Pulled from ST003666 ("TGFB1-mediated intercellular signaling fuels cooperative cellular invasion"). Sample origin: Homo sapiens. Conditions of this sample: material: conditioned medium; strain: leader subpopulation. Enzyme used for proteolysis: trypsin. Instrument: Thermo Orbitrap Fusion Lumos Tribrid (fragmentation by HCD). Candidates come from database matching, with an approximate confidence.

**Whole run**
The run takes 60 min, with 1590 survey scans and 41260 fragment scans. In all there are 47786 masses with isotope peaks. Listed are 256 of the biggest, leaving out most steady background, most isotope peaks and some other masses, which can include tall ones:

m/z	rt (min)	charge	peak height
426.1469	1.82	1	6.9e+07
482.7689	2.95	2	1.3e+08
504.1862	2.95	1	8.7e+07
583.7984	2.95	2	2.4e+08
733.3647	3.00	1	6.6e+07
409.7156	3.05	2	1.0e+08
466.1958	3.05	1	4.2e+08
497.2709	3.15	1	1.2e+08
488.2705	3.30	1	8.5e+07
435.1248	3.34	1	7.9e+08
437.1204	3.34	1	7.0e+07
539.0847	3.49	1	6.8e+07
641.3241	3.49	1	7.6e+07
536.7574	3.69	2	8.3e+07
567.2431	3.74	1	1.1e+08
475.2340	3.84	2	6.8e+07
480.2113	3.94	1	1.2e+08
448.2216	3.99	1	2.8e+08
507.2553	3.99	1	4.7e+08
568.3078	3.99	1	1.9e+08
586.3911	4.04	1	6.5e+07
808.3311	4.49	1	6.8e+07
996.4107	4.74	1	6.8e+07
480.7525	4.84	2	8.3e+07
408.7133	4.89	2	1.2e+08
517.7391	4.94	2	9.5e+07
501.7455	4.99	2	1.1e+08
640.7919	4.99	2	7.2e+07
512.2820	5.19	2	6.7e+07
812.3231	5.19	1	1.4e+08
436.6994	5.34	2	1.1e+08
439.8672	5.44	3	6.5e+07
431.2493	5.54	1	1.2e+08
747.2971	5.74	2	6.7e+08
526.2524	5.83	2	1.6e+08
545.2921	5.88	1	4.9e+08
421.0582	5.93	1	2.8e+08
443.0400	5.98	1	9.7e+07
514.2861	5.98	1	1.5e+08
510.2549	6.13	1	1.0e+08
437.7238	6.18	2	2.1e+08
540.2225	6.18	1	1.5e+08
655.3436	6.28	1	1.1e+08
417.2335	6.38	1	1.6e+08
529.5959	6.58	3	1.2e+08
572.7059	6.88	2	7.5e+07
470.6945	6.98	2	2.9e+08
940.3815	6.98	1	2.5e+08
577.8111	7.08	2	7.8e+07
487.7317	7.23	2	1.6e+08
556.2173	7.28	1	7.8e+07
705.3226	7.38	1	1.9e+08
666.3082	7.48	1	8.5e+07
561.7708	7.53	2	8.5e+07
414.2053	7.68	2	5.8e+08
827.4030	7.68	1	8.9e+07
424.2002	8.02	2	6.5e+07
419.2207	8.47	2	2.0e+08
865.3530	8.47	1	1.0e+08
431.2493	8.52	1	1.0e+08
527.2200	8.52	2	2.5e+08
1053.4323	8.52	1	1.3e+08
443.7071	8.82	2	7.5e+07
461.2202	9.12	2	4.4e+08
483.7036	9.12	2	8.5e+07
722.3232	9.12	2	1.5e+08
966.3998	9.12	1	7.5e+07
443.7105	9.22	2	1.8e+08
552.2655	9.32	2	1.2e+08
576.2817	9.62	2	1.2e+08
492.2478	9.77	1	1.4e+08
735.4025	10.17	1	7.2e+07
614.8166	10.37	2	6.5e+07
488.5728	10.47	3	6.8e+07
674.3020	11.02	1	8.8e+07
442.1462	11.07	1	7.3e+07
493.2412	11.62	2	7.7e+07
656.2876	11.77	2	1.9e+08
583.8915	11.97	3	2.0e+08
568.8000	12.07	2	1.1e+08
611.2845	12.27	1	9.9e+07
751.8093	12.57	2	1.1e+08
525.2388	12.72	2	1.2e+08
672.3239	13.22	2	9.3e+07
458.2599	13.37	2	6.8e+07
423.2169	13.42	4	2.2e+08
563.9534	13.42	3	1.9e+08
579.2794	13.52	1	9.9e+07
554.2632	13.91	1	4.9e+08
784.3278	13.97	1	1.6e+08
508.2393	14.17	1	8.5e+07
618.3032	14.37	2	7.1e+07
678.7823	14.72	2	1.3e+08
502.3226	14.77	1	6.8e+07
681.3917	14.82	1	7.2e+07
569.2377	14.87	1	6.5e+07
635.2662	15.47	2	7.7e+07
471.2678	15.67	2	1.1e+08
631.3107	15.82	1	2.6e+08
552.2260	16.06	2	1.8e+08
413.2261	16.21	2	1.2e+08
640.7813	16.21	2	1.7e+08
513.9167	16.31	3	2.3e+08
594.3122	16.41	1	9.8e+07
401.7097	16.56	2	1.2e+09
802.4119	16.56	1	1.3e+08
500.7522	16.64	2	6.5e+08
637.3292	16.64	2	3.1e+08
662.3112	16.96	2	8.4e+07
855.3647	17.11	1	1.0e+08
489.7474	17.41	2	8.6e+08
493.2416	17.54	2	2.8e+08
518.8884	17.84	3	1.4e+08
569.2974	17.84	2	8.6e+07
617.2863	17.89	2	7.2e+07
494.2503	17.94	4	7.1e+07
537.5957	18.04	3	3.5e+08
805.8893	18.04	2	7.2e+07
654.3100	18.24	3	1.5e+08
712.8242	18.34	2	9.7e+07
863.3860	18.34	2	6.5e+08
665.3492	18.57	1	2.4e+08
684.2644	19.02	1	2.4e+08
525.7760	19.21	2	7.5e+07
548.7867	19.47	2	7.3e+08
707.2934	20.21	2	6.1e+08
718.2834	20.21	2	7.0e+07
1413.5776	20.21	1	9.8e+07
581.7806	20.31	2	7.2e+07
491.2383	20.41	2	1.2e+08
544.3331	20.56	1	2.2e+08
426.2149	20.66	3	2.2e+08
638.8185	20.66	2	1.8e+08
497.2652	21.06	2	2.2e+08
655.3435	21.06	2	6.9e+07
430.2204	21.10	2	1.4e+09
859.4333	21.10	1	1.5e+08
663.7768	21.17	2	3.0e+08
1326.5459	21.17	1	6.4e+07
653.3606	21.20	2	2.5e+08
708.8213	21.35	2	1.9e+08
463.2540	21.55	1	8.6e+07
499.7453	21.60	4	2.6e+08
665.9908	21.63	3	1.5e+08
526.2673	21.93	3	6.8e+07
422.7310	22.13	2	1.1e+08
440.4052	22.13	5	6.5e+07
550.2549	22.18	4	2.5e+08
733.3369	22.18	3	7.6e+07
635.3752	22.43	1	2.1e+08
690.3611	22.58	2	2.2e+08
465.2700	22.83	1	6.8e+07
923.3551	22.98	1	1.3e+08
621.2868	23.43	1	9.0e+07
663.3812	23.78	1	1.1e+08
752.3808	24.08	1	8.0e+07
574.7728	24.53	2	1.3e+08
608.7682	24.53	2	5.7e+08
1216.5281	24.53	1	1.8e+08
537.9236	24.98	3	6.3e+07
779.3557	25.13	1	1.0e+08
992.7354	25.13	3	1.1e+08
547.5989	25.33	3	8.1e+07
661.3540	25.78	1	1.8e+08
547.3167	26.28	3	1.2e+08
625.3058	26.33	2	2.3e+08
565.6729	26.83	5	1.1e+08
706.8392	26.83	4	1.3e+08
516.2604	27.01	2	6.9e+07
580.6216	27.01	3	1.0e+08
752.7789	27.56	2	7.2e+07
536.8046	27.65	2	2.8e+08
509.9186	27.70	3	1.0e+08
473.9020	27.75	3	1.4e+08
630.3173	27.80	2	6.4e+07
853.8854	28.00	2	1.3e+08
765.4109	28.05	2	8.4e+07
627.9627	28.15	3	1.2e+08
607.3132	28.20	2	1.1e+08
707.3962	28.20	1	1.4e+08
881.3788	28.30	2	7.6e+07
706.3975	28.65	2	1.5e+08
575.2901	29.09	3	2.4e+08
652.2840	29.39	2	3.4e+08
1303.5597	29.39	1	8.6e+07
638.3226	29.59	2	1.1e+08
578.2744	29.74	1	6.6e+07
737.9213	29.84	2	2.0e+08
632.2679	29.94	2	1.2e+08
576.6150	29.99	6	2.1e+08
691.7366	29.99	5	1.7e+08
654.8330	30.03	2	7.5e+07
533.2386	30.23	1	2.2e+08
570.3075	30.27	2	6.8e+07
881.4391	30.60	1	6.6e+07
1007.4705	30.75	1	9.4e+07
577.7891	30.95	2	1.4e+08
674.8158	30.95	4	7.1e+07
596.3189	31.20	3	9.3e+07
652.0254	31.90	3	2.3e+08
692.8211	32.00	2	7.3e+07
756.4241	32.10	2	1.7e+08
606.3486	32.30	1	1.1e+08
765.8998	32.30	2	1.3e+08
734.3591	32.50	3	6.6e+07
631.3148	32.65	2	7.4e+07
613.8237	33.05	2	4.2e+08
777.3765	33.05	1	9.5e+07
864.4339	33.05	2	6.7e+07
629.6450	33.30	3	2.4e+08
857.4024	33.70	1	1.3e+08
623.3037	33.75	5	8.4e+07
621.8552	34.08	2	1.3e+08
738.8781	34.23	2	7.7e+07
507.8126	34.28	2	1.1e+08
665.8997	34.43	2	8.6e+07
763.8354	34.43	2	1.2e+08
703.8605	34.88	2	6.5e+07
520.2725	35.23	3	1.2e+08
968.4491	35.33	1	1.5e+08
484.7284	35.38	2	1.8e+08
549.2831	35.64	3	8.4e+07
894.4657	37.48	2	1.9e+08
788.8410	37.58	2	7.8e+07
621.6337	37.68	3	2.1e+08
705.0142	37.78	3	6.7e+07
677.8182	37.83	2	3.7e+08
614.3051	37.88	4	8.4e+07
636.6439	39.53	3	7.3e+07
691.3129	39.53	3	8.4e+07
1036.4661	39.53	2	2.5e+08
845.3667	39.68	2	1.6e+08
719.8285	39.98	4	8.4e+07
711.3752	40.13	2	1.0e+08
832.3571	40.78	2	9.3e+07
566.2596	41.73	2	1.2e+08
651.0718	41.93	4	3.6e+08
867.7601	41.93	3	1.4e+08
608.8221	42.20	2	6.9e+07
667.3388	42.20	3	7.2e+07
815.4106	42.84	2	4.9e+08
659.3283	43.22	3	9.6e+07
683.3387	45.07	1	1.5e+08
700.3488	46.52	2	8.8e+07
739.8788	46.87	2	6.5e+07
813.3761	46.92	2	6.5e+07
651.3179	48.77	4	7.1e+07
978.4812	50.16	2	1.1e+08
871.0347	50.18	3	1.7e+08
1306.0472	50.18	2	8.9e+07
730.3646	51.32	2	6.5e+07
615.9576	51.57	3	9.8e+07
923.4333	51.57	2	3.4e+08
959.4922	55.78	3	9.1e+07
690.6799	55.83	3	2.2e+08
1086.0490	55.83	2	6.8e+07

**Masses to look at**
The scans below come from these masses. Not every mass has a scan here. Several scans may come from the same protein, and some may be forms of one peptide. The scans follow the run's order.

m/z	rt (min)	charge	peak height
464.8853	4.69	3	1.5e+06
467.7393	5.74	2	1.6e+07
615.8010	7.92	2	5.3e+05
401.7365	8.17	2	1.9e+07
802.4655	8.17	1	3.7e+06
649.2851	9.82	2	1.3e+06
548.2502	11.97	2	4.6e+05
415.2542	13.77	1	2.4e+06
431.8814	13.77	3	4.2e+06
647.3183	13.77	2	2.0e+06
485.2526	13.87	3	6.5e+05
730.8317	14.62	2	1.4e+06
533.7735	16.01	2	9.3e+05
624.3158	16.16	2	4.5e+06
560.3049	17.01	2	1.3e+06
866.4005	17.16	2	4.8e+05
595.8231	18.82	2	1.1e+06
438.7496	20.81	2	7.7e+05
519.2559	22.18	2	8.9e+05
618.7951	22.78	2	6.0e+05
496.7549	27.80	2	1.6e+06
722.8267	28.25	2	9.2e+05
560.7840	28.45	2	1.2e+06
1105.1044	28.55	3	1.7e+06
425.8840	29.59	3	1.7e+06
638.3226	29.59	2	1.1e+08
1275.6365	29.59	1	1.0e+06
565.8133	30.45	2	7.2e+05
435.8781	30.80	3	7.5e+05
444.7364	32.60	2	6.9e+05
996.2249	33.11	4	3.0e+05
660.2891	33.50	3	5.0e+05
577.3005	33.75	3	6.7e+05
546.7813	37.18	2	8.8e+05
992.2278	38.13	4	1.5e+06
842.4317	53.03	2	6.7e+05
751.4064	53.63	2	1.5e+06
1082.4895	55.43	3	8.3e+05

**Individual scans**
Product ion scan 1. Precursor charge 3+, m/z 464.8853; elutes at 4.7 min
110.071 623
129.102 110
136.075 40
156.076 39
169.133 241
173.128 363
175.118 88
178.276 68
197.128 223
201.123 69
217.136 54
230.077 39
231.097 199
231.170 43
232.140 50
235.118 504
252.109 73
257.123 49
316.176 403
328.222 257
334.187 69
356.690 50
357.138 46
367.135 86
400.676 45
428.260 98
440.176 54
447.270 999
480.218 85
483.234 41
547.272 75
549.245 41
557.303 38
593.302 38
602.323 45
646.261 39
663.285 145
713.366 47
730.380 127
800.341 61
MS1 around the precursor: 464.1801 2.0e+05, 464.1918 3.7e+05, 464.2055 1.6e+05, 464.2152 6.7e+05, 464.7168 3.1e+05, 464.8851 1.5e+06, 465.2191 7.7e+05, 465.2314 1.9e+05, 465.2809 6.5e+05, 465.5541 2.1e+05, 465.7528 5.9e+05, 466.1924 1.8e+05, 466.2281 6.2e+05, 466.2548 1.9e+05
Fragment assignments:
mz,ion
175.118,y1
549.245,y4
663.285,y5
800.341,y6
400.676,y6 2+
252.109,b2
367.135,b3
480.218,b4
593.302,b5
646.261,y5-NH3
110.071,H immonium
Sequences that fit: {"HNDIIHNENMR": "99%"}

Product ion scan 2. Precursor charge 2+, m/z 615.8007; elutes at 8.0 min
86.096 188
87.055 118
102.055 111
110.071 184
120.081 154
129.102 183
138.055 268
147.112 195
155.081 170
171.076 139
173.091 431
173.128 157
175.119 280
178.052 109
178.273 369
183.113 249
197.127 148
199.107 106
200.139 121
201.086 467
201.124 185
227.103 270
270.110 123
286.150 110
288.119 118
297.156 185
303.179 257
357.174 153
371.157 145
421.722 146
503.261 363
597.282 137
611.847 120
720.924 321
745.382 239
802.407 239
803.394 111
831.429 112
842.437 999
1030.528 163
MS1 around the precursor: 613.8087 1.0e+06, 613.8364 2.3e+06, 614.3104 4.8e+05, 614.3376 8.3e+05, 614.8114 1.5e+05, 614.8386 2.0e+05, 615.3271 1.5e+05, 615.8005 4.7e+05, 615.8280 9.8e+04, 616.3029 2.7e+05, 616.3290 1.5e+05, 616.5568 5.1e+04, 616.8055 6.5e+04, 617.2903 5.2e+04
Fragment assignments:
mz,ion
175.119,y1
303.179,y2
503.261,y4
745.382,y6
842.437,y7
421.722,y7 2+
1030.528,y9
201.086,b2
288.119,b3
286.150,y2-NH3
270.110,b3-H2O
371.157,b4-H2O
173.091,a2
199.107,internal-TP
227.103,internal-PE
86.096,L/I immonium
102.055,E immonium
Sequences that fit: {"AESTPEIAEQR": "99%"}

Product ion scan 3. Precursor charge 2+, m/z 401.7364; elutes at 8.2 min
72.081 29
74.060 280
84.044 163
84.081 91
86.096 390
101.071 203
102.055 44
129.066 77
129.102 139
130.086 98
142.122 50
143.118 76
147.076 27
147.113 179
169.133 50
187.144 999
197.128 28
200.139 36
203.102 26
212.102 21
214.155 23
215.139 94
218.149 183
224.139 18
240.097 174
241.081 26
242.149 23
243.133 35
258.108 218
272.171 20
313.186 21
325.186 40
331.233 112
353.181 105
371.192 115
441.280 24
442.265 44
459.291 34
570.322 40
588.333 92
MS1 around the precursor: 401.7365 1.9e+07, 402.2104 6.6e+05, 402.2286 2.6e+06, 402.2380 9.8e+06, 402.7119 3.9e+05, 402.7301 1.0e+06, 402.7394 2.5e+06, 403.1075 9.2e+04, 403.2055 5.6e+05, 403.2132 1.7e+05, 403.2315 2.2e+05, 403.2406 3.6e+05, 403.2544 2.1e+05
Fragment assignments:
mz,ion
147.113,y1
218.149,y2
331.233,y3
459.291,y4
588.333,y5
215.139,b2
129.102,y1-H2O
130.086,y1-NH3
200.139,y2-H2O
441.280,y4-H2O
442.265,y4-NH3
570.322,y5-H2O
197.128,b2-H2O
74.060,a1
187.144,a2
214.155,internal-QL-CO
240.097,internal-EQ-H2O
242.149,internal-QL
243.133,internal-LE
258.108,internal-EQ
313.186,internal-QLA
353.181,internal-LEQ-H2O
371.192,internal-LEQ
84.044,E-H2O immonium
84.081,K-NH3 immonium
86.096,L/I immonium
101.071,Q immonium
102.055,E immonium
Sequences that fit: {"TLEQLAK": "95%"}

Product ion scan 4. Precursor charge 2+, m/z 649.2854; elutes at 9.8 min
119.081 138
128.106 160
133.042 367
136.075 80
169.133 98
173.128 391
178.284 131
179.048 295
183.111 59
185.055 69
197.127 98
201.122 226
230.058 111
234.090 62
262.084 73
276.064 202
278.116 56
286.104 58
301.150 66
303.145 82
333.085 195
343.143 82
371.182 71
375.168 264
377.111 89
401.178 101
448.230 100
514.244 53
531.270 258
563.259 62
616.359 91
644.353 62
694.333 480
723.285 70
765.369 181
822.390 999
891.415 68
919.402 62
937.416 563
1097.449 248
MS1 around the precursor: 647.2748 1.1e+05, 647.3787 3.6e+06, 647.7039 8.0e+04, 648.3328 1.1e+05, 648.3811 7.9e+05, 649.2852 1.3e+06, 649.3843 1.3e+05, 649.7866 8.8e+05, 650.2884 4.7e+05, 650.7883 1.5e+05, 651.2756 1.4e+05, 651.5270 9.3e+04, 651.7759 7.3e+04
Fragment assignments:
mz,ion
179.048,y1
278.116,y2
375.168,y3
531.270,y4
694.333,y5
765.369,y6
822.390,y7
937.416,y8
1097.449,y9
201.122,b2
514.244,y4-NH3
919.402,y8-H2O
183.111,b2-H2O
343.143,b3-H2O
173.128,a2
169.133,internal-PV-CO
197.127,internal-PV
234.090,internal-TC[Carbamidomethyl]-CO
262.084,internal-TC[Carbamidomethyl]
276.064,internal-C[Carbamidomethyl]D
333.085,internal-C[Carbamidomethyl]DG
377.111,internal-TC[Carbamidomethyl]D
448.230,internal-GAYR
133.042,C(cam) immonium
136.075,Y immonium
Sequences that fit: {"VTC[Carbamidomethyl]DGAYRPVC[Carbamidomethyl]": "99%"}

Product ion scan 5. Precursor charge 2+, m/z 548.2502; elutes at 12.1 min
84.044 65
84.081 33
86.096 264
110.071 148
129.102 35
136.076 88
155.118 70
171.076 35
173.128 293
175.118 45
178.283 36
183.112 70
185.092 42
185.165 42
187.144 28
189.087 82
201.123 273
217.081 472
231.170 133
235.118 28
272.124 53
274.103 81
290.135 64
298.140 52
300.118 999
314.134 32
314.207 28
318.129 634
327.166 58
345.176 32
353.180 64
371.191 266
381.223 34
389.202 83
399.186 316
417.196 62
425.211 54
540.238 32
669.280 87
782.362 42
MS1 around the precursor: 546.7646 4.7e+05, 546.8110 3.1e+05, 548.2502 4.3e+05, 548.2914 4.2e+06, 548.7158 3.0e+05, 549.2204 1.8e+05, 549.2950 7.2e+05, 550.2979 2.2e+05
Fragment assignments:
mz,ion
175.118,y1
425.211,y3
540.238,y4
669.280,y5
782.362,y6
314.134,b3
185.092,a2
84.044,E-H2O immonium
86.096,L/I immonium
136.076,Y immonium
Sequences that fit: {"DPTIEDSYR": "80%"}

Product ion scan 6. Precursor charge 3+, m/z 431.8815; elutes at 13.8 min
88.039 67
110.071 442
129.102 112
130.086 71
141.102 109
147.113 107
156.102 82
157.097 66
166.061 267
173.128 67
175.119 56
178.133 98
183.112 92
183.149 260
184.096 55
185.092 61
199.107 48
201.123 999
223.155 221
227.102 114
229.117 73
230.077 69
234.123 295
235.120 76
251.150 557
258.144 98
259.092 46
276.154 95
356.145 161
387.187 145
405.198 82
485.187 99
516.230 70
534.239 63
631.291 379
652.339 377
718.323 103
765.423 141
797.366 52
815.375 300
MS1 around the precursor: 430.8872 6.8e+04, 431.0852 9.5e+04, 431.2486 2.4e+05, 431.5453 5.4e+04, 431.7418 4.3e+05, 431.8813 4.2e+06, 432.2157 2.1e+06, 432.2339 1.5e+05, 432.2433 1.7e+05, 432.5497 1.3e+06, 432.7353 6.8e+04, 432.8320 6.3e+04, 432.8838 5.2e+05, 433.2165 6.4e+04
Fragment assignments:
mz,ion
147.113,y1
276.154,y2
405.198,y3
534.239,y4
631.291,y5
718.323,y6
815.375,y7
229.117,b2
129.102,y1-H2O
130.086,y1-NH3
258.144,y2-H2O
387.187,y3-H2O
516.230,y4-H2O
797.366,y7-H2O
88.039,a1
201.123,a2
157.097,internal-PS-CO
185.092,internal-PS
199.107,internal-PE-CO
223.155,internal-LH-CO
227.102,internal-PE
235.120,internal-HP
251.150,internal-LH
259.092,internal-EE
356.145,internal-PEE
485.187,internal-PEEE
110.071,H immonium
Sequences that fit: {"DLLHPSPEEEK": "99%"}

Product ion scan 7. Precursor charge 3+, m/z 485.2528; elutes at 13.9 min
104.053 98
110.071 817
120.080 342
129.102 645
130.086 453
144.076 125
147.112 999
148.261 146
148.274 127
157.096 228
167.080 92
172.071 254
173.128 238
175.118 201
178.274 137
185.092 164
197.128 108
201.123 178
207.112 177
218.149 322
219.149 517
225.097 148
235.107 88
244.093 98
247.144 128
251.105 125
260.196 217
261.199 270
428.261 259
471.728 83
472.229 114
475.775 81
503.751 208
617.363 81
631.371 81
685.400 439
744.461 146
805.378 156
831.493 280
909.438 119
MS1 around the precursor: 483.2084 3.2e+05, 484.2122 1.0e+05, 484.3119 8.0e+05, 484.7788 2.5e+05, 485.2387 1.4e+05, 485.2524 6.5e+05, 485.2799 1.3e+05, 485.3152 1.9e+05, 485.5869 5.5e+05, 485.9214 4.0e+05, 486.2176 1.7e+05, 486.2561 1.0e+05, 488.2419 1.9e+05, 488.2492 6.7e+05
Fragment assignments:
mz,ion
147.112,y1
218.149,y2
805.378,y7
471.728,y8 2+
185.092,b2
503.751,b9 2+
129.102,y1-H2O
130.086,y1-NH3
201.123,y2-NH3
167.080,b2-H2O
157.096,a2
244.093,internal-NE
104.053,M immonium
110.071,H immonium
Sequences that fit: {"PSLLTHNENMVAK": "99%"}

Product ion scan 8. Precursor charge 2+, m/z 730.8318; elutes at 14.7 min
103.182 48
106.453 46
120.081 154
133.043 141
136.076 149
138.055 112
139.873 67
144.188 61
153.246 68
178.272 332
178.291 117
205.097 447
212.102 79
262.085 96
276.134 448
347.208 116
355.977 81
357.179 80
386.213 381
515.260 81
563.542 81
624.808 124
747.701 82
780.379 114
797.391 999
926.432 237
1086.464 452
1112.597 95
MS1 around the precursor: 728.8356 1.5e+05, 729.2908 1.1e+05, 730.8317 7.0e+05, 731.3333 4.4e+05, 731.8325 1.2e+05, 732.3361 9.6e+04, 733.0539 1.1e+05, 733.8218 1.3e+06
Fragment assignments:
mz,ion
386.213,y4
515.260,y5
797.391,y8
926.432,y9
1086.464,y10
205.097,b2
276.134,b3
212.102,internal-PN
120.081,F immonium
133.043,C(cam) immonium
Sequences that fit: {"FGAVC[Carbamidomethyl]EPNAEGPGR": "99%"}

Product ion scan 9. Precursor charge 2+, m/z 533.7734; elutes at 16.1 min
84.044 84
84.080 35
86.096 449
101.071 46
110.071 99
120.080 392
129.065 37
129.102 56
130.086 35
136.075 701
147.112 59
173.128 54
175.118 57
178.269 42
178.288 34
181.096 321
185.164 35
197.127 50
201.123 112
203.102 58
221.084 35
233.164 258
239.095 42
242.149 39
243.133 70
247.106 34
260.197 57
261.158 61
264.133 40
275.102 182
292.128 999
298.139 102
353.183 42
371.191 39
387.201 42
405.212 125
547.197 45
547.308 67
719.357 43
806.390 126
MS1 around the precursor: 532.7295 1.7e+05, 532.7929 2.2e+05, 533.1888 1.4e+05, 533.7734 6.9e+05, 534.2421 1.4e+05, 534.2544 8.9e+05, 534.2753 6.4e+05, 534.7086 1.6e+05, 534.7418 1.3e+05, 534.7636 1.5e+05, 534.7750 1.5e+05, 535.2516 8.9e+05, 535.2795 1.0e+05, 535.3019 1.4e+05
Fragment assignments:
mz,ion
147.112,y1
260.197,y2
547.308,y5
719.357,y7
806.390,y8
261.158,b2
405.212,b4
129.102,y1-H2O
130.086,y1-NH3
387.201,b4-H2O
233.164,a2
292.128,internal-FSG
84.044,E-H2O immonium
84.080,K-NH3 immonium
86.096,L/I immonium
120.080,F immonium
Sequences that fit: {"LFSGDTGEIK": "90%"}

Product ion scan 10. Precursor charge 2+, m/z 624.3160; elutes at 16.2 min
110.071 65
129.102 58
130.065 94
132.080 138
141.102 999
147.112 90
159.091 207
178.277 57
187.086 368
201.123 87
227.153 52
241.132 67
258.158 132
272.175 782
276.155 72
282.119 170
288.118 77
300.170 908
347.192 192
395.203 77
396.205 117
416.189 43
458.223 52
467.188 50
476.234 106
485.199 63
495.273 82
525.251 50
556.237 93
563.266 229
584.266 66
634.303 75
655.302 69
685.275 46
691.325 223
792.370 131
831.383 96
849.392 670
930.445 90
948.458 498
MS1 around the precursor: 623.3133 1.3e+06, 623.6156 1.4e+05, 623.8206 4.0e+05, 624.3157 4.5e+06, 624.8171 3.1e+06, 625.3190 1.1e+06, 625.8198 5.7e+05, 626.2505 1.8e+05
Fragment assignments:
mz,ion
147.112,y1
276.155,y2
948.458,y8
300.170,b2
129.102,y1-H2O
930.445,y8-H2O
272.175,a2
159.091,W immonium
Sequences that fit: {"WIQKGEETEK": "90%"}

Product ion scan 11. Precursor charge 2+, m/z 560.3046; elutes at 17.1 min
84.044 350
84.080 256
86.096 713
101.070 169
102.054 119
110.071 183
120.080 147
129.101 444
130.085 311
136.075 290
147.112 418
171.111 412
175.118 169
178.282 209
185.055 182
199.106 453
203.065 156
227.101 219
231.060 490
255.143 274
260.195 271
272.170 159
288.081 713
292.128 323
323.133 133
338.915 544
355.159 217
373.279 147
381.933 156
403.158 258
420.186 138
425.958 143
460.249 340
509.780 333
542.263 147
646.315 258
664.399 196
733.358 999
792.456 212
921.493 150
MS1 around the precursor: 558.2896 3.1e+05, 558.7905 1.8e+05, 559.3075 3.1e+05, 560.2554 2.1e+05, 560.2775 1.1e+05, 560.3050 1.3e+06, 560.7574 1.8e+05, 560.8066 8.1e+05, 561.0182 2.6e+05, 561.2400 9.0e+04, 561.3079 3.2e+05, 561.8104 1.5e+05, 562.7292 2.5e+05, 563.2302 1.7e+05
Fragment assignments:
mz,ion
147.112,y1
260.195,y2
373.279,y3
664.399,y5
792.456,y6
921.493,y7
509.780,y8 2+
199.106,b2
129.101,y1-H2O
130.085,y1-NH3
171.111,a2
355.159,internal-PEQ
420.186,internal-QYQ
84.044,E-H2O immonium
84.080,K-NH3 immonium
86.096,L/I immonium
101.070,Q immonium
102.054,E immonium
136.075,Y immonium
Sequences that fit: {"TPEQYQILK": "99%"}

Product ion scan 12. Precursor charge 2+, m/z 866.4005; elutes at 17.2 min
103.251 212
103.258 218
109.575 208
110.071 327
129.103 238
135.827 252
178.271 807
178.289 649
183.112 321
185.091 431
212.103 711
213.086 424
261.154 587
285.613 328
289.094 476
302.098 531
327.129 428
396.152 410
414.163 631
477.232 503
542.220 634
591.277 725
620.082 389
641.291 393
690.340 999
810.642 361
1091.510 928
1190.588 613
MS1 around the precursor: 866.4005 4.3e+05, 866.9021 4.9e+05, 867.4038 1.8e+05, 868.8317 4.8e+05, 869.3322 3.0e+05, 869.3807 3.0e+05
Fragment assignments:
mz,ion
261.154,y2
477.232,y4
591.277,y5
690.340,y6
1091.510,y10
1190.588,y11
213.086,b2
327.129,b3
414.163,b4
542.220,b5
641.291,b6
129.103,y1-H2O
396.152,b4-H2O
185.091,a2
212.103,internal-PN
289.094,internal-GAC[Carbamidomethyl]
Sequences that fit: {"DPNSQVGAC[Carbamidomethyl]IVNSENK": "99%"}

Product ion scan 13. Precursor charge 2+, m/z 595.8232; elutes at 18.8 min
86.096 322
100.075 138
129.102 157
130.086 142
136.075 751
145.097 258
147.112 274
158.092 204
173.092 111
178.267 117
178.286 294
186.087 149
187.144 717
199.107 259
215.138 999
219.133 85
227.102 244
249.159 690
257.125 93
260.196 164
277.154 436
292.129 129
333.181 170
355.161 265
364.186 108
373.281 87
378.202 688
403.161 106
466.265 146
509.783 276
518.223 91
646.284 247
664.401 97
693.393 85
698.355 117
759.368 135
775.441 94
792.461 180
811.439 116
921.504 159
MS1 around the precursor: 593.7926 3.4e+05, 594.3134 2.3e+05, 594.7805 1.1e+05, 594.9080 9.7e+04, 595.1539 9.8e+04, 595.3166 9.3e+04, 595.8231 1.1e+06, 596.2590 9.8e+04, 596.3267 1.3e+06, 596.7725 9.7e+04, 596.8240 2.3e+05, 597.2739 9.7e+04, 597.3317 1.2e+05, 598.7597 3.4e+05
Compared with scan 11, this peptide measures about 71.04 Da heavier. The peaks in common include that scan's y1, y2, y3, y5, y6, y7 and y8 2+.
Fragment assignments:
mz,ion
147.112,y1
260.196,y2
373.281,y3
664.401,y5
792.461,y6
921.504,y7
509.783,y8 2+
173.092,b2
129.102,y1-H2O
130.086,y1-NH3
775.441,y6-NH3
145.097,a2
355.161,internal-PEQ
518.223,internal-PEQY
646.284,internal-PEQYQ
759.368,internal-PEQYQI
86.096,L/I immonium
136.075,Y immonium
Sequences that fit: {"ATPEQYQILK": "99%"}

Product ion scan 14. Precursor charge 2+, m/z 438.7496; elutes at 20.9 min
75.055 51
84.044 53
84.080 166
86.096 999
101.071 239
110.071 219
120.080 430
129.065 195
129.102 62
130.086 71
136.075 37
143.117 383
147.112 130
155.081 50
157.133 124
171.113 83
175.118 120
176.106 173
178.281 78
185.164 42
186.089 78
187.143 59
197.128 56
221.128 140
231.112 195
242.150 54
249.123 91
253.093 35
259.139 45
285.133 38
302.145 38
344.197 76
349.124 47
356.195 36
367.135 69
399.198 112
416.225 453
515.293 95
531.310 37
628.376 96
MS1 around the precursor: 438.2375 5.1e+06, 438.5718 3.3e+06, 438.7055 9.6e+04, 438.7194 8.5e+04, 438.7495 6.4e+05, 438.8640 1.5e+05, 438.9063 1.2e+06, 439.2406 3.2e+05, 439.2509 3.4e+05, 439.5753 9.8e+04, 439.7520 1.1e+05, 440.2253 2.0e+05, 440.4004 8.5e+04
Fragment assignments:
mz,ion
175.118,y1
416.225,y4
515.293,y5
628.376,y6
249.123,b2
302.145,y3-NH3
399.198,y4-NH3
231.112,b2-H2O
344.197,b3-H2O
221.128,a2
197.128,internal-VP
86.096,L/I immonium
120.080,F immonium
Sequences that fit: {"FTLVPSGR": "99%"}

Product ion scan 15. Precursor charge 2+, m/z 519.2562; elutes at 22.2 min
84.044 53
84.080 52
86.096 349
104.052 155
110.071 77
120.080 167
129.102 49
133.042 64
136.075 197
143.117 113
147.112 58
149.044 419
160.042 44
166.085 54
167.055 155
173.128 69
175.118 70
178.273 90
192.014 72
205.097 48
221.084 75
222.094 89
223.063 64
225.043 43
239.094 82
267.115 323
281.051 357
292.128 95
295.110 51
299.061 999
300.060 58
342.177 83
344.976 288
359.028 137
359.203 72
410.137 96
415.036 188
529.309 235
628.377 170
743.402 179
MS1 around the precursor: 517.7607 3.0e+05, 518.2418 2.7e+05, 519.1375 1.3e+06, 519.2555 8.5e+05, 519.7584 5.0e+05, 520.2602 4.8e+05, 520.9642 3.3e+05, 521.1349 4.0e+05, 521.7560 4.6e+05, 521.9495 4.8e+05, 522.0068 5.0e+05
Fragment assignments:
mz,ion
175.118,y1
359.203,y3
529.309,y5
628.377,y6
743.402,y7
295.110,b2
410.137,b3
342.177,y3-NH3
267.115,a2
86.096,L/I immonium
104.052,M immonium
136.075,Y immonium
Sequences that fit: {"MYDVGLPSR": "99%"}

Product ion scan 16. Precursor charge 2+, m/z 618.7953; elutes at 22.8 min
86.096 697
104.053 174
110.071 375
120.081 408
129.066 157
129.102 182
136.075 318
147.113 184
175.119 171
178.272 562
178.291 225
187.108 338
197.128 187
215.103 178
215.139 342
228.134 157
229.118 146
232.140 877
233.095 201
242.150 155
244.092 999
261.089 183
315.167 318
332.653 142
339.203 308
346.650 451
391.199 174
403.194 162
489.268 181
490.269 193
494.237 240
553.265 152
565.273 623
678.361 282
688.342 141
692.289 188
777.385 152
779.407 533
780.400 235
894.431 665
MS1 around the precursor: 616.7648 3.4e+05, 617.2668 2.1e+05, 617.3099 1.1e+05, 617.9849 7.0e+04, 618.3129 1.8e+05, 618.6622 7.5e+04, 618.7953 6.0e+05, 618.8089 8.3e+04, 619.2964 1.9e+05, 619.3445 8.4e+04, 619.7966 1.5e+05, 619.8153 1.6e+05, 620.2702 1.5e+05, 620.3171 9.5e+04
Fragment assignments:
mz,ion
175.119,y1
232.140,y2
494.237,y4
565.273,y5
678.361,y6
779.407,y7
894.431,y8
129.066,b2
244.092,b3
187.108,internal-DV-CO
197.128,internal-TL-H2O
215.103,internal-DV
215.139,internal-TL
86.096,L/I immonium
120.081,F immonium
Sequences that fit: {"AGDVDTLAFDGR": "99%"}

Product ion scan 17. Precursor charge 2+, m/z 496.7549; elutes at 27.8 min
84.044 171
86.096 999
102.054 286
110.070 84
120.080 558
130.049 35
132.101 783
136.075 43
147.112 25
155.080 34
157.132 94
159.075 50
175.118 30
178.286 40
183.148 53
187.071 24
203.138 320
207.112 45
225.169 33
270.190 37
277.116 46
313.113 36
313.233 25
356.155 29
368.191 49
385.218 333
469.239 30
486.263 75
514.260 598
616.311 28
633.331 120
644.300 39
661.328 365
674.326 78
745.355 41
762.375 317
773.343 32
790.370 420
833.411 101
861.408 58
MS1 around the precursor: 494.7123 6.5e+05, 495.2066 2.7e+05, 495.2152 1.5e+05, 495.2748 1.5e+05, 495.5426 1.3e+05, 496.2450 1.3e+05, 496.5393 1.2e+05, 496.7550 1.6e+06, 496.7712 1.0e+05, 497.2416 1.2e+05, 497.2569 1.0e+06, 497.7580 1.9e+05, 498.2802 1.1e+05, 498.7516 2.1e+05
Fragment assignments:
mz,ion
132.101,y1
203.138,y2
270.190,b2
385.218,b3
514.260,b4
661.328,b5
790.370,b6
861.408,b7
368.191,b3-NH3
644.300,b5-NH3
773.343,b6-NH3
486.263,a4
633.331,a5
762.375,a6
833.411,a7
277.116,internal-EF
84.044,E-H2O immonium
86.096,L/I immonium
102.054,E immonium
120.080,F immonium
Sequences that fit: {"RIDEFEAL": "99%"}

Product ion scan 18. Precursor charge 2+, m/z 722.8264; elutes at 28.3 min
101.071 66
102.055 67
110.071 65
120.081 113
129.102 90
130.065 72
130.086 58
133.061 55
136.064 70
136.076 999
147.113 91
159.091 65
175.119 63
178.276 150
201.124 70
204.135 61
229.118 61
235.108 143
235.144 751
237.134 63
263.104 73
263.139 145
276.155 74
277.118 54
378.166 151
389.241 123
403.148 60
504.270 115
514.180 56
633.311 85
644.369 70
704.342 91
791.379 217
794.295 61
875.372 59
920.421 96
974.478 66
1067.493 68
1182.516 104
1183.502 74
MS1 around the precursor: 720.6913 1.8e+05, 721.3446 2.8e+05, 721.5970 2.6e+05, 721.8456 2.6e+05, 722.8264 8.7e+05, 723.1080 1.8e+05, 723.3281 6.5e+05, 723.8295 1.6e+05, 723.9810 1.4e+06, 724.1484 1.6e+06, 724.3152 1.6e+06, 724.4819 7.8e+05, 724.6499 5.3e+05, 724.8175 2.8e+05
Fragment assignments:
mz,ion
147.113,y1
276.155,y2
389.241,y3
504.270,y4
633.311,y5
704.342,y6
791.379,y7
920.421,y8
1067.493,y9
1182.516,y10
263.139,b2
378.166,b3
129.102,y1-H2O
130.086,y1-NH3
235.144,a2
201.124,internal-DL-CO
229.118,internal-DL
235.108,internal-DF-CO
263.104,internal-DF
277.118,internal-FE
403.148,internal-SAED
102.055,E immonium
120.081,F immonium
136.076,Y immonium
Sequences that fit: {"YVDFESAEDLEK": "99%"}

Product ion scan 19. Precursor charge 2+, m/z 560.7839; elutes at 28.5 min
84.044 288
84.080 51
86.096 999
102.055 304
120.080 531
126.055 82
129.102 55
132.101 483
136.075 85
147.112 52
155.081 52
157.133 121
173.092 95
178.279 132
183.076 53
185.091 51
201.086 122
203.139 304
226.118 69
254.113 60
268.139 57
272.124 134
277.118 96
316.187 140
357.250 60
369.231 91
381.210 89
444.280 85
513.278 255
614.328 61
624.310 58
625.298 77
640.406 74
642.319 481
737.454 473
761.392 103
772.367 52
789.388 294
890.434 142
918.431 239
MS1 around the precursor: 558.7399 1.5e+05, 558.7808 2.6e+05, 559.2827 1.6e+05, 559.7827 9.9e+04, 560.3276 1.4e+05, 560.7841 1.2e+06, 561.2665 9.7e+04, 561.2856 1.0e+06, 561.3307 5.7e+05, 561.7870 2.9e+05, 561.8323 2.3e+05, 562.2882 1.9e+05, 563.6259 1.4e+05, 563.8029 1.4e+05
Relative to scan 17, the neutral mass is about 128.06 Da heavier. Shared peaks include that scan's y1 and y2. Moved by the same mass: that scan's b3 to 513.278 (b4 here), b4 to 642.319 (b5 here), b5 to 789.388 (b6 here), b6 to 918.431 (b7 here).
Fragment assignments:
mz,ion
132.101,y1
203.139,y2
513.278,b4
642.319,b5
789.388,b6
918.431,b7
268.139,b2-NH3
624.310,b5-H2O
625.298,b5-NH3
772.367,b6-NH3
614.328,a5
761.392,a6
890.434,a7
277.118,internal-EF
84.044,E-H2O immonium
86.096,L/I immonium
102.055,E immonium
120.080,F immonium
Sequences that fit: {"QRIDEFEAL": "99%"}
Likely interfering peptide: EAALPPVSPLK, 2+, precursor 561.33. Ions: y1 147.112, b2 201.086, b3 272.124, y3 357.250, y4 444.280, y6 640.406, y7 737.454

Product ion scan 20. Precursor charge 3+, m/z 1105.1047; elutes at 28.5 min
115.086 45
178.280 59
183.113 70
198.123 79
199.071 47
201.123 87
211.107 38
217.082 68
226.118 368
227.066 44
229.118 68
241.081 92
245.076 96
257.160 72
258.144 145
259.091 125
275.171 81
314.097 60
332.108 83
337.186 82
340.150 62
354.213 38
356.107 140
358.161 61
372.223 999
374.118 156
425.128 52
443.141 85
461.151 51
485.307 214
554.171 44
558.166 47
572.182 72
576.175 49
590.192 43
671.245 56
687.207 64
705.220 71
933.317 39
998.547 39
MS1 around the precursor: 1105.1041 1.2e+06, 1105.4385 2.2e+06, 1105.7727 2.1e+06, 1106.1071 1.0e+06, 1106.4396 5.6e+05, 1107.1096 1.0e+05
Fragment assignments:
mz,ion
275.171,y2
372.223,y3
485.307,y4
998.547,y9
229.118,b2
358.161,b3
257.160,y2-H2O
258.144,y2-NH3
354.213,y3-H2O
211.107,b2-H2O
340.150,b3-H2O
671.245,b6-H2O
201.123,a2
198.123,internal-PQ-CO
199.071,internal-SE-H2O
217.082,internal-SE
226.118,internal-PQ
227.066,internal-ED-H2O
241.081,internal-EE-H2O
245.076,internal-ED
259.091,internal-EE
314.097,internal-EDS-H2O
332.108,internal-EDS
356.107,internal-EED-H2O
374.118,internal-EED
461.151,internal-EEDS
Sequences that fit: {"EVEEDSEDEEMSEDEEDDSSGEEVVIPQK": "90%"}

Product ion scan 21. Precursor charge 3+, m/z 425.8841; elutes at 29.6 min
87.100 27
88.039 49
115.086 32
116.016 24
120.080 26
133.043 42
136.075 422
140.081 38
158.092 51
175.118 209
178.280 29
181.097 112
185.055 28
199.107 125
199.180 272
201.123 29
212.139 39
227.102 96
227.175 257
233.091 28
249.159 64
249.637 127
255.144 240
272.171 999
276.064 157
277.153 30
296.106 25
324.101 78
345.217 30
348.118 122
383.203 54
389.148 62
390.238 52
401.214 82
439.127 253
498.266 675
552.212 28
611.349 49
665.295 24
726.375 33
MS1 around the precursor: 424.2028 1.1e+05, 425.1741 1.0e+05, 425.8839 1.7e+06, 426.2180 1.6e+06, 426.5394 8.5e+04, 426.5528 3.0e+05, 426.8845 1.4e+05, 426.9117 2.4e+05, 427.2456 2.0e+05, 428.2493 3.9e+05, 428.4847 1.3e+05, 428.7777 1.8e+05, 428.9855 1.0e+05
Fragment assignments:
mz,ion
175.118,y1
227.175,b2
390.238,b3
158.092,y1-NH3
199.180,a2
88.039,D immonium
136.075,Y immonium
Sequences that fit: {"LIYYASKDM[Oxidation]R": "85%"}

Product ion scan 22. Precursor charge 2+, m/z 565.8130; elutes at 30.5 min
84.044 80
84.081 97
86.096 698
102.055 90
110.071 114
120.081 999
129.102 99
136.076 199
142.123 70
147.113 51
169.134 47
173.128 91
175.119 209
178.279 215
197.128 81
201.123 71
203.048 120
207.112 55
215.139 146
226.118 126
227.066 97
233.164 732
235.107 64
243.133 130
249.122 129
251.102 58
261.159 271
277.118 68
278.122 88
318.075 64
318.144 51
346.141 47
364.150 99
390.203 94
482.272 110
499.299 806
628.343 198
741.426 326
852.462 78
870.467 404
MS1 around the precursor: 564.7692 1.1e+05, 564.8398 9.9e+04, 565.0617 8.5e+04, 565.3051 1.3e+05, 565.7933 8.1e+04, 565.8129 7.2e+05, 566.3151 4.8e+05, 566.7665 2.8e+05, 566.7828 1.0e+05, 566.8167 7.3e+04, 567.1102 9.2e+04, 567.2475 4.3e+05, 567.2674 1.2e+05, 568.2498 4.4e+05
Fragment assignments:
mz,ion
175.119,y1
499.299,y4
628.343,y5
741.426,y6
870.467,y7
261.159,b2
390.203,b3
482.272,y4-NH3
852.462,y7-H2O
233.164,a2
215.139,internal-LE-CO
226.118,internal-PQ
243.133,internal-LE
84.044,E-H2O immonium
86.096,L/I immonium
102.055,E immonium
120.081,F immonium
Sequences that fit: {"FLELEPQVR": "99%"}

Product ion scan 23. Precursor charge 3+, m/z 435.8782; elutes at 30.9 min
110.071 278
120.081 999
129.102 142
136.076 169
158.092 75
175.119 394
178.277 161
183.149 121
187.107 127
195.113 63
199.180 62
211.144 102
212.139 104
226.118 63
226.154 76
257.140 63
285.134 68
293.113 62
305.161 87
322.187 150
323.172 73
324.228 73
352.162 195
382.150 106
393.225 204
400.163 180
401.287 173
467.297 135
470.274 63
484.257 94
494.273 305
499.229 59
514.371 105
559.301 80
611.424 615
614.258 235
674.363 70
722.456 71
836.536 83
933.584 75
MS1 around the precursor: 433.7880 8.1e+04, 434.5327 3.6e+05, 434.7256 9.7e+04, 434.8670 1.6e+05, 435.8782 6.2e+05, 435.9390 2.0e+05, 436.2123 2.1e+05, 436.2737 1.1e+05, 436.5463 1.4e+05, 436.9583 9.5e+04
Fragment assignments:
mz,ion
175.119,y1
322.187,y2
393.225,y3
494.273,y4
352.162,b3
499.229,b4
614.258,b5
158.092,y1-NH3
305.161,y2-NH3
674.363,y6-H2O
187.107,a2
257.140,internal-HF-CO
285.134,internal-HF
400.163,internal-HFD
110.071,H immonium
120.081,F immonium
Sequences that fit: {"DVHFDPTTAFR": "99%"}

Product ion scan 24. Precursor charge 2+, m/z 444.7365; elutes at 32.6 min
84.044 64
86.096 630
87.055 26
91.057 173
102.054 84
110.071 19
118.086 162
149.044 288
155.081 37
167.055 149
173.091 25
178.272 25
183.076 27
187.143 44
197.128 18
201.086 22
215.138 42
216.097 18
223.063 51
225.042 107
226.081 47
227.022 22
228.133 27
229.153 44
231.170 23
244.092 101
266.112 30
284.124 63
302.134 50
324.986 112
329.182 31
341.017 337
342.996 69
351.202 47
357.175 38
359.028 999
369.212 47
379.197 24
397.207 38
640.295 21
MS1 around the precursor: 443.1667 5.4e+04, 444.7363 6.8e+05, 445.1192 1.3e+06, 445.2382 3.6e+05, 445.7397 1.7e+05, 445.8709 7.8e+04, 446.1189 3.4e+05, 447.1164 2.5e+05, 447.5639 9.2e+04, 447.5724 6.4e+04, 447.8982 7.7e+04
Fragment assignments:
mz,ion
118.086,y1
231.170,y2
201.086,b2
302.134,b3
183.076,b2-H2O
284.124,b3-H2O
397.207,b4-H2O
640.295,b6-H2O
102.054,a1
173.091,a2
329.182,internal-TIN
357.175,internal-INE
84.044,E-H2O immonium
86.096,L/I immonium
87.055,N immonium
Sequences that fit: {"EATINELV": "45%"}

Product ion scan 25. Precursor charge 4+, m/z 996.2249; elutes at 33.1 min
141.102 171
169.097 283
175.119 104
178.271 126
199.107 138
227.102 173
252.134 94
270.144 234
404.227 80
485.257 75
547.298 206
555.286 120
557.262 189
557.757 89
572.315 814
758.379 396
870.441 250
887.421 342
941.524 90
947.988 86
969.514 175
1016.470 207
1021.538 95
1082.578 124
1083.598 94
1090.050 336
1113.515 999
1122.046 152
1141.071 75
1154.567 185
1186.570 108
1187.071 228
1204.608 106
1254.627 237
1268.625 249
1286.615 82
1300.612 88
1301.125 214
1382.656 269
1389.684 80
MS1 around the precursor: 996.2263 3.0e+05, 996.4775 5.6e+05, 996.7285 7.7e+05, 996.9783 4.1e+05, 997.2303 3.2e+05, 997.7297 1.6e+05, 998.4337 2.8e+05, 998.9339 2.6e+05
Fragment assignments:
mz,ion
175.119,y1
404.227,y3
572.315,y5
758.379,y7
887.421,y8
1016.470,y9
1113.515,y10
557.262,y10 2+
1382.656,y13
547.298,b4
870.441,b7
969.514,b8
485.257,b8 2+
1122.046,b19 2+
1186.570,b20 2+
555.286,y5-NH3
941.524,a8
141.102,internal-PA-CO
169.097,internal-PA
199.107,internal-TP
227.102,internal-PE
252.134,internal-PAT-H2O
270.144,internal-PAT
1187.071,b20 2+ M+1
Sequences that fit: {"RYVQPPEVIGPM[Oxidation]RPEQFSDEVEPATPEEGEPATQR": "90%"}

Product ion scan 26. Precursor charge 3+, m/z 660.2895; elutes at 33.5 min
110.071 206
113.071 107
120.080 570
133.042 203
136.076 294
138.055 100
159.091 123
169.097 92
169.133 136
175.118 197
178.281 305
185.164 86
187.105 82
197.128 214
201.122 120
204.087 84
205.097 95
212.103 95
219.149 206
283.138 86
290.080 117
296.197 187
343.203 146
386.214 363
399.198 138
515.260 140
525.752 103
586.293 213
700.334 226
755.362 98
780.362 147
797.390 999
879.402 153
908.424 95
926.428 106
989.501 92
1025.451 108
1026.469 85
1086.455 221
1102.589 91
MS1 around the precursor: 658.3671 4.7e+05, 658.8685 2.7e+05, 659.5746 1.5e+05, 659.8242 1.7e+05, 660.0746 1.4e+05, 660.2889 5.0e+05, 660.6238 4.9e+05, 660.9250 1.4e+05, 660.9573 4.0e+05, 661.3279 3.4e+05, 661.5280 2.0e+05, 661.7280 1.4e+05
Compared with scan 8, the neutral mass is about 518.20 Da heavier. Shared peaks include that scan's y4, y5, y8, y9 and y10.
Fragment assignments:
mz,ion
175.118,y1
386.214,y4
515.260,y5
586.293,y6
700.334,y7
797.390,y8
399.198,y8 2+
926.428,y9
1086.455,y10
780.362,y8-NH3
908.424,y9-H2O
205.097,internal-GF
212.103,internal-PN
283.138,internal-PNA
290.080,internal-C[Carbamidomethyl]E
120.080,F immonium
133.042,C(cam) immonium
Sequences that fit: {"GMLC[Carbamidomethyl]GFGAVC[Carbamidomethyl]EPNAEGPGR": "90%"}

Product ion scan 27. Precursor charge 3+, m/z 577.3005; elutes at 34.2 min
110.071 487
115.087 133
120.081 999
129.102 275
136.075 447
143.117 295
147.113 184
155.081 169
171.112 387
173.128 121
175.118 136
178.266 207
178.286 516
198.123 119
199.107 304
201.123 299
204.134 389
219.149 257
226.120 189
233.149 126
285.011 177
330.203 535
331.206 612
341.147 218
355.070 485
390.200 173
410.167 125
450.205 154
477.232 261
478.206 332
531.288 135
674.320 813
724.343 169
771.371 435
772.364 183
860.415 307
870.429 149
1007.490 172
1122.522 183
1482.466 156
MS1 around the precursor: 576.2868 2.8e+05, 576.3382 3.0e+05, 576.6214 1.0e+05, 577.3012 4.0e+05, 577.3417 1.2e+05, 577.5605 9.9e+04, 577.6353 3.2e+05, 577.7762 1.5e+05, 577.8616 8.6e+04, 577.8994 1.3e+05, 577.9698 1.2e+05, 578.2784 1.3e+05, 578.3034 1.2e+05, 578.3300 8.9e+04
Fragment assignments:
mz,ion
147.113,y1
204.134,y2
390.200,y4
477.232,y5
771.371,y7
870.429,y8
1007.490,y9
1122.522,y10
674.320,y12 2+
171.112,b2
129.102,y1-H2O
143.117,a2
198.123,internal-PQ-CO
226.120,internal-PQ
341.147,internal-PQD
478.206,internal-PQDH
724.343,internal-PQDHVF
110.071,H immonium
120.081,F immonium
Sequences that fit: {"IGIVPQDHVFFSGEGK": "99%"}

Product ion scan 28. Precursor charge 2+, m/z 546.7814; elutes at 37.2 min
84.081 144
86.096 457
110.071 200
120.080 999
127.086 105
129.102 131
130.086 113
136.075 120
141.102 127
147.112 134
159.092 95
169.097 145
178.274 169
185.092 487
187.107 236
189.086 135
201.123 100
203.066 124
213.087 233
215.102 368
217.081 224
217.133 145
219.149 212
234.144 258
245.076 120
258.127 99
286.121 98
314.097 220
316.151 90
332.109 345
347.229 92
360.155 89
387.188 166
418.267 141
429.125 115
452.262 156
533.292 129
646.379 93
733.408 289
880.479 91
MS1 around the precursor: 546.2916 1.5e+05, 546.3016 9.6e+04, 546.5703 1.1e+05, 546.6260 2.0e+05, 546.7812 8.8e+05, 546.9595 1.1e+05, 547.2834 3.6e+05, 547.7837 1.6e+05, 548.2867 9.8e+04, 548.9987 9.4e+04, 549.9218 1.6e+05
Fragment assignments:
mz,ion
147.112,y1
234.144,y2
347.229,y3
418.267,y4
533.292,y5
646.379,y6
733.408,y7
880.479,y8
213.087,b2
360.155,b3
129.102,y1-H2O
130.086,y1-NH3
185.092,a2
201.123,internal-SL
316.151,internal-SLD
387.188,internal-SLDA
84.081,K-NH3 immonium
86.096,L/I immonium
120.080,F immonium
Sequences that fit: {"DPFSLDALSK": "99%"}

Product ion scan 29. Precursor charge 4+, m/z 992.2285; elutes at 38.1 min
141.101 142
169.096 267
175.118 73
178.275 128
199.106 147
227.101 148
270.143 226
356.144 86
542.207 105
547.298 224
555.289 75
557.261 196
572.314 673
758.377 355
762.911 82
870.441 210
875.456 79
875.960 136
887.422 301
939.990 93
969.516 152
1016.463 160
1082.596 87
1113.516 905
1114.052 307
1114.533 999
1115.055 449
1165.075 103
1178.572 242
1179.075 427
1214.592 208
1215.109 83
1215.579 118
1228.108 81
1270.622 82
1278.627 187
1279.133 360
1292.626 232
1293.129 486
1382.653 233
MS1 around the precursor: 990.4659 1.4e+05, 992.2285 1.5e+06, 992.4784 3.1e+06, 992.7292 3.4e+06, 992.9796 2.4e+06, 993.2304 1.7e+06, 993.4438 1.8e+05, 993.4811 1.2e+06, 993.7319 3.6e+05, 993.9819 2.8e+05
Compared with scan 25, this peptide measures about 15.99 Da lighter. Recurring here: that scan's y1, y5, y7, y8, y9, y10, y10 2+ and y13. Moved by the same mass, divided by the ion's charge: that scan's b19 2+ to 1114.052, b20 2+ to 1178.572.
Fragment assignments:
mz,ion
175.118,y1
572.314,y5
758.377,y7
887.422,y8
1016.463,y9
1113.516,y10
557.261,y10 2+
1382.653,y13
547.298,b4
870.441,b7
969.516,b8
1082.596,b9
875.456,b15 2+
1114.052,b19 2+
1178.572,b20 2+
1228.108,b21 2+
1292.626,b22 2+
555.289,y5-NH3
141.101,internal-PA-CO
169.096,internal-PA
199.106,internal-TP
227.101,internal-PE
270.143,internal-PAT
356.144,internal-PEE
542.207,internal-PEEGE
875.960,b15 2+ M+1
1179.075,b20 2+ M+1
1293.129,b22 2+ M+1
Sequences that fit: {"RYVQPPEVIGPMRPEQFSDEVEPATPEEGEPATQR": "90%"}

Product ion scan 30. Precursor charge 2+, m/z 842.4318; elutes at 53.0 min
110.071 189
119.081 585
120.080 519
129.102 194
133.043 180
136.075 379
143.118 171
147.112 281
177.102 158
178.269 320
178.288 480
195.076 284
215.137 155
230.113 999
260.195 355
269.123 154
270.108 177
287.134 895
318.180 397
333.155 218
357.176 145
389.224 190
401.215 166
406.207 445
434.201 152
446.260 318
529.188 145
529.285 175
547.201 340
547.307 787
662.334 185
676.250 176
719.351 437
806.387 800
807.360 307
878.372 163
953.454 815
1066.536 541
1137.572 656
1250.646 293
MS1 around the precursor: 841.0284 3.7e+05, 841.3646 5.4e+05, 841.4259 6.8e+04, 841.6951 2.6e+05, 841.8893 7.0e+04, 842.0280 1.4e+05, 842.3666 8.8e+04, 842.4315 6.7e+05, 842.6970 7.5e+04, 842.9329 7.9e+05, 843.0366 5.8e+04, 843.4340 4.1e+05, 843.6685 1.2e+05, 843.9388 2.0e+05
Relative to scan 9, this peptide measures about 617.32 Da heavier. The peaks in common include that scan's y1, y2, y5, y7 and y8.
Fragment assignments:
mz,ion
147.112,y1
260.195,y2
446.260,y4
547.307,y5
662.334,y6
719.351,y7
806.387,y8
953.454,y9
1066.536,y10
230.113,b2
287.134,b3
434.201,b4
129.102,y1-H2O
269.123,b3-H2O
270.108,b3-NH3
406.207,a4
318.180,internal-GFL
333.155,internal-QGF
120.080,F immonium
Sequences that fit: {"TQGFLALFSGDTGEIK": "99%"}

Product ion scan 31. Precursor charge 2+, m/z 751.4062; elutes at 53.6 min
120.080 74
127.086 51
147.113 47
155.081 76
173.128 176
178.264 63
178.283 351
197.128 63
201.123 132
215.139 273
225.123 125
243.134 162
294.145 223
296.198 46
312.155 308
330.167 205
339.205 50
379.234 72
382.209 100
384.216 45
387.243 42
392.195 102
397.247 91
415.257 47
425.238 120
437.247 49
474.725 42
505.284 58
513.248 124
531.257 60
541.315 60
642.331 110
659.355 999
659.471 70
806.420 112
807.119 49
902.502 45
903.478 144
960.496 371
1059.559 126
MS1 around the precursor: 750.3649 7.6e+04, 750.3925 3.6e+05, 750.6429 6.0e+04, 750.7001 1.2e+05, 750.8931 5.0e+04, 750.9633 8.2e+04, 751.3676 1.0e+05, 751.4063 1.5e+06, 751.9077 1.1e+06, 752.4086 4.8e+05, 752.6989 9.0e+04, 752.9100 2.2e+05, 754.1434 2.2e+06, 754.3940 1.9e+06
Fragment assignments:
mz,ion
147.113,y1
392.195,y3
505.284,y4
659.355,y6
806.420,y7
903.478,y8
960.496,y9
1059.559,y10
243.134,b2
330.167,b3
642.331,y6-NH3
225.123,b2-H2O
312.155,b3-H2O
425.238,b4-H2O
215.139,a2
127.086,internal-GP-CO
155.081,internal-GP
173.128,internal-LS-CO
201.123,internal-LS
382.209,internal-PGLN
513.248,internal-PGLNM
120.080,F immonium
Sequences that fit: {"ELSLVGPFPGLNMK": "99%"}

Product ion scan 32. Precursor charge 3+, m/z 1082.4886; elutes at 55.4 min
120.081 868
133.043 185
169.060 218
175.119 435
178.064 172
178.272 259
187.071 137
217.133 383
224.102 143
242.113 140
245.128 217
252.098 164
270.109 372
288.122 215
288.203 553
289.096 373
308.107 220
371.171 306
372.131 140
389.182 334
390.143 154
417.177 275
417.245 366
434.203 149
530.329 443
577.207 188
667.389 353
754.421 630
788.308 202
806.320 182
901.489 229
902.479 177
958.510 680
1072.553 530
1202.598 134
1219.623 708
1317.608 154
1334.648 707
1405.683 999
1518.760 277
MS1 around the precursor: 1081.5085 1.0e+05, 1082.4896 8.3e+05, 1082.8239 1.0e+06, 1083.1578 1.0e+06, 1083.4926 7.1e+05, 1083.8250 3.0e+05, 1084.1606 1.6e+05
Fragment assignments:
mz,ion
175.119,y1
288.203,y2
417.245,y3
530.329,y4
667.389,y5
754.421,y6
901.489,y7
958.510,y8
1072.553,y9
1219.623,y10
1334.648,y11
1405.683,y12
1518.760,y13
187.071,b2
288.122,b3
1202.598,y10-NH3
169.060,b2-H2O
270.109,b3-H2O
417.177,b4-H2O
577.207,b5-H2O
806.320,b7-H2O
217.133,internal-PF-CO
224.102,internal-SGP-H2O
242.113,internal-SGP
245.128,internal-PF
289.096,internal-C[Carbamidomethyl]Q
308.107,internal-FC[Carbamidomethyl]
372.131,internal-C[Carbamidomethyl]QT-H2O
389.182,internal-SGPF
390.143,internal-C[Carbamidomethyl]QT
120.081,F immonium
133.043,C(cam) immonium
Sequences that fit: {"EGTFC[Carbamidomethyl]QTASGQDGSGPFLADFNGFSHLELR": "99%"}

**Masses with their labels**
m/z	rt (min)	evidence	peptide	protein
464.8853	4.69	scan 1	HNDIIHNENMR	EZR
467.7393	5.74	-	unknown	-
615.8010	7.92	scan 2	AESTPEIAEQR	GPS1
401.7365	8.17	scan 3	TLEQLAK	OSBP (or a close relative)
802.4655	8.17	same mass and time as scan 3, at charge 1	TLEQLAK	OSBP (or a close relative)
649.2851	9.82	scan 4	VTC[Carbamidomethyl]DGAYRPVC[Carbamidomethyl]	AGRN
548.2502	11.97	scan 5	DPTIEDSYR (uncertain)	RAP1B (or a close relative), if the peptide is right
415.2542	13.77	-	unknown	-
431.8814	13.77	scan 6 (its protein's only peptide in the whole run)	DLLHPSPEEEK	RPS27 (rests on one peptide)
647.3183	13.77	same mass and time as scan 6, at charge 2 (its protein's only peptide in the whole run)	DLLHPSPEEEK	RPS27 (rests on one peptide)
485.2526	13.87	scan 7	PSLLTHNENMVAK	RPL10A
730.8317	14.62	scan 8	FGAVC[Carbamidomethyl]EPNAEGPGR	AGRN
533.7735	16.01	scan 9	LFSGDTGEIK	RUVBL2
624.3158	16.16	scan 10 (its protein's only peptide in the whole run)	WIQKGEETEK	RELN (rests on one peptide)
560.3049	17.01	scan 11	TPEQYQILK	FDPS
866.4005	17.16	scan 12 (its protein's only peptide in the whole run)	DPNSQVGAC[Carbamidomethyl]IVNSENK	DCTD (rests on one peptide)
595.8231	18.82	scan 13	ATPEQYQILK	FDPS
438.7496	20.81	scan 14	FTLVPSGR	NECTIN2
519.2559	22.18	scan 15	MYDVGLPSR	UAP1
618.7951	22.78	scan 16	AGDVDTLAFDGR	AGRN
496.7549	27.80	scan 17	RIDEFEAL	EZR
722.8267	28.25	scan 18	YVDFESAEDLEK	NCL
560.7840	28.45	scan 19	QRIDEFEAL	EZR
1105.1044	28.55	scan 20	EVEEDSEDEEMSEDEEDDSSGEEVVIPQK	NCL
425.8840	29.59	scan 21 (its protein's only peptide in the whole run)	LIYYASKDM[Oxidation]R	MROH2B (rests on one peptide)
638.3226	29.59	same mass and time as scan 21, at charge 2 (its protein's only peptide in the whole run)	LIYYASKDM[Oxidation]R	MROH2B (rests on one peptide)
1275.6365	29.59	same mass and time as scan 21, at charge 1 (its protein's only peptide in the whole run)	LIYYASKDM[Oxidation]R	MROH2B (rests on one peptide)
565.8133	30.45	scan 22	FLELEPQVR	GPS1
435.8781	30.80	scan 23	DVHFDPTTAFR	AGRN
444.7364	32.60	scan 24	EATINELV (only a guess)	TXN, if the peptide is right
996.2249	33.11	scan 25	RYVQPPEVIGPM[Oxidation]RPEQFSDEVEPATPEEGEPATQR	GAGE5 (or a close relative)
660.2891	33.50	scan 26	GMLC[Carbamidomethyl]GFGAVC[Carbamidomethyl]EPNAEGPGR	AGRN
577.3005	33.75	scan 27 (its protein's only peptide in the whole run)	IGIVPQDHVFFSGEGK	B3GNT5 (rests on one peptide)
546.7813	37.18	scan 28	DPFSLDALSK	CCT6A
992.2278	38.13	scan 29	RYVQPPEVIGPMRPEQFSDEVEPATPEEGEPATQR	GAGE5 (or a close relative)
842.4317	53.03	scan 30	TQGFLALFSGDTGEIK	RUVBL2
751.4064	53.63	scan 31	ELSLVGPFPGLNMK	CPVL
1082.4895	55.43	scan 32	EGTFC[Carbamidomethyl]QTASGQDGSGPFLADFNGFSHLELR	AGRN

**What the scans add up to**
- Scans 1, 17 and 19: 3 peptides of Ezrin (EZR, P15311). These scans cover residues 549-559 and 578-586 of its 586 residues.
- Scans 2 and 22: 2 peptides of COP9 signalosome complex subunit 1 (GPS1, Q13098). These scans cover residues 225-235 and 319-327 of its 491 residues.
- Scans 4, 8, 16, 23, 26 and 32: 6 peptides of Agrin (AGRN, O00468). These scans cover residues 174-192, 419-429, 1205-1215, 1620-1649 and 1865-1876 of its 2068 residues.
- Scans 9 and 30: 2 peptides of RuvB-like 2 (RUVBL2, Q9Y230). These scans cover residues 254-269 of its 463 residues.
- Scans 11 and 13: 2 peptides of Farnesyl pyrophosphate synthase (FDPS, P14324). These scans cover residues 344-353 of its 419 residues.
- Scans 18 and 20: 2 peptides of Nucleolin (NCL, P19338). These scans cover residues 23-51 and 351-362 of its 710 residues.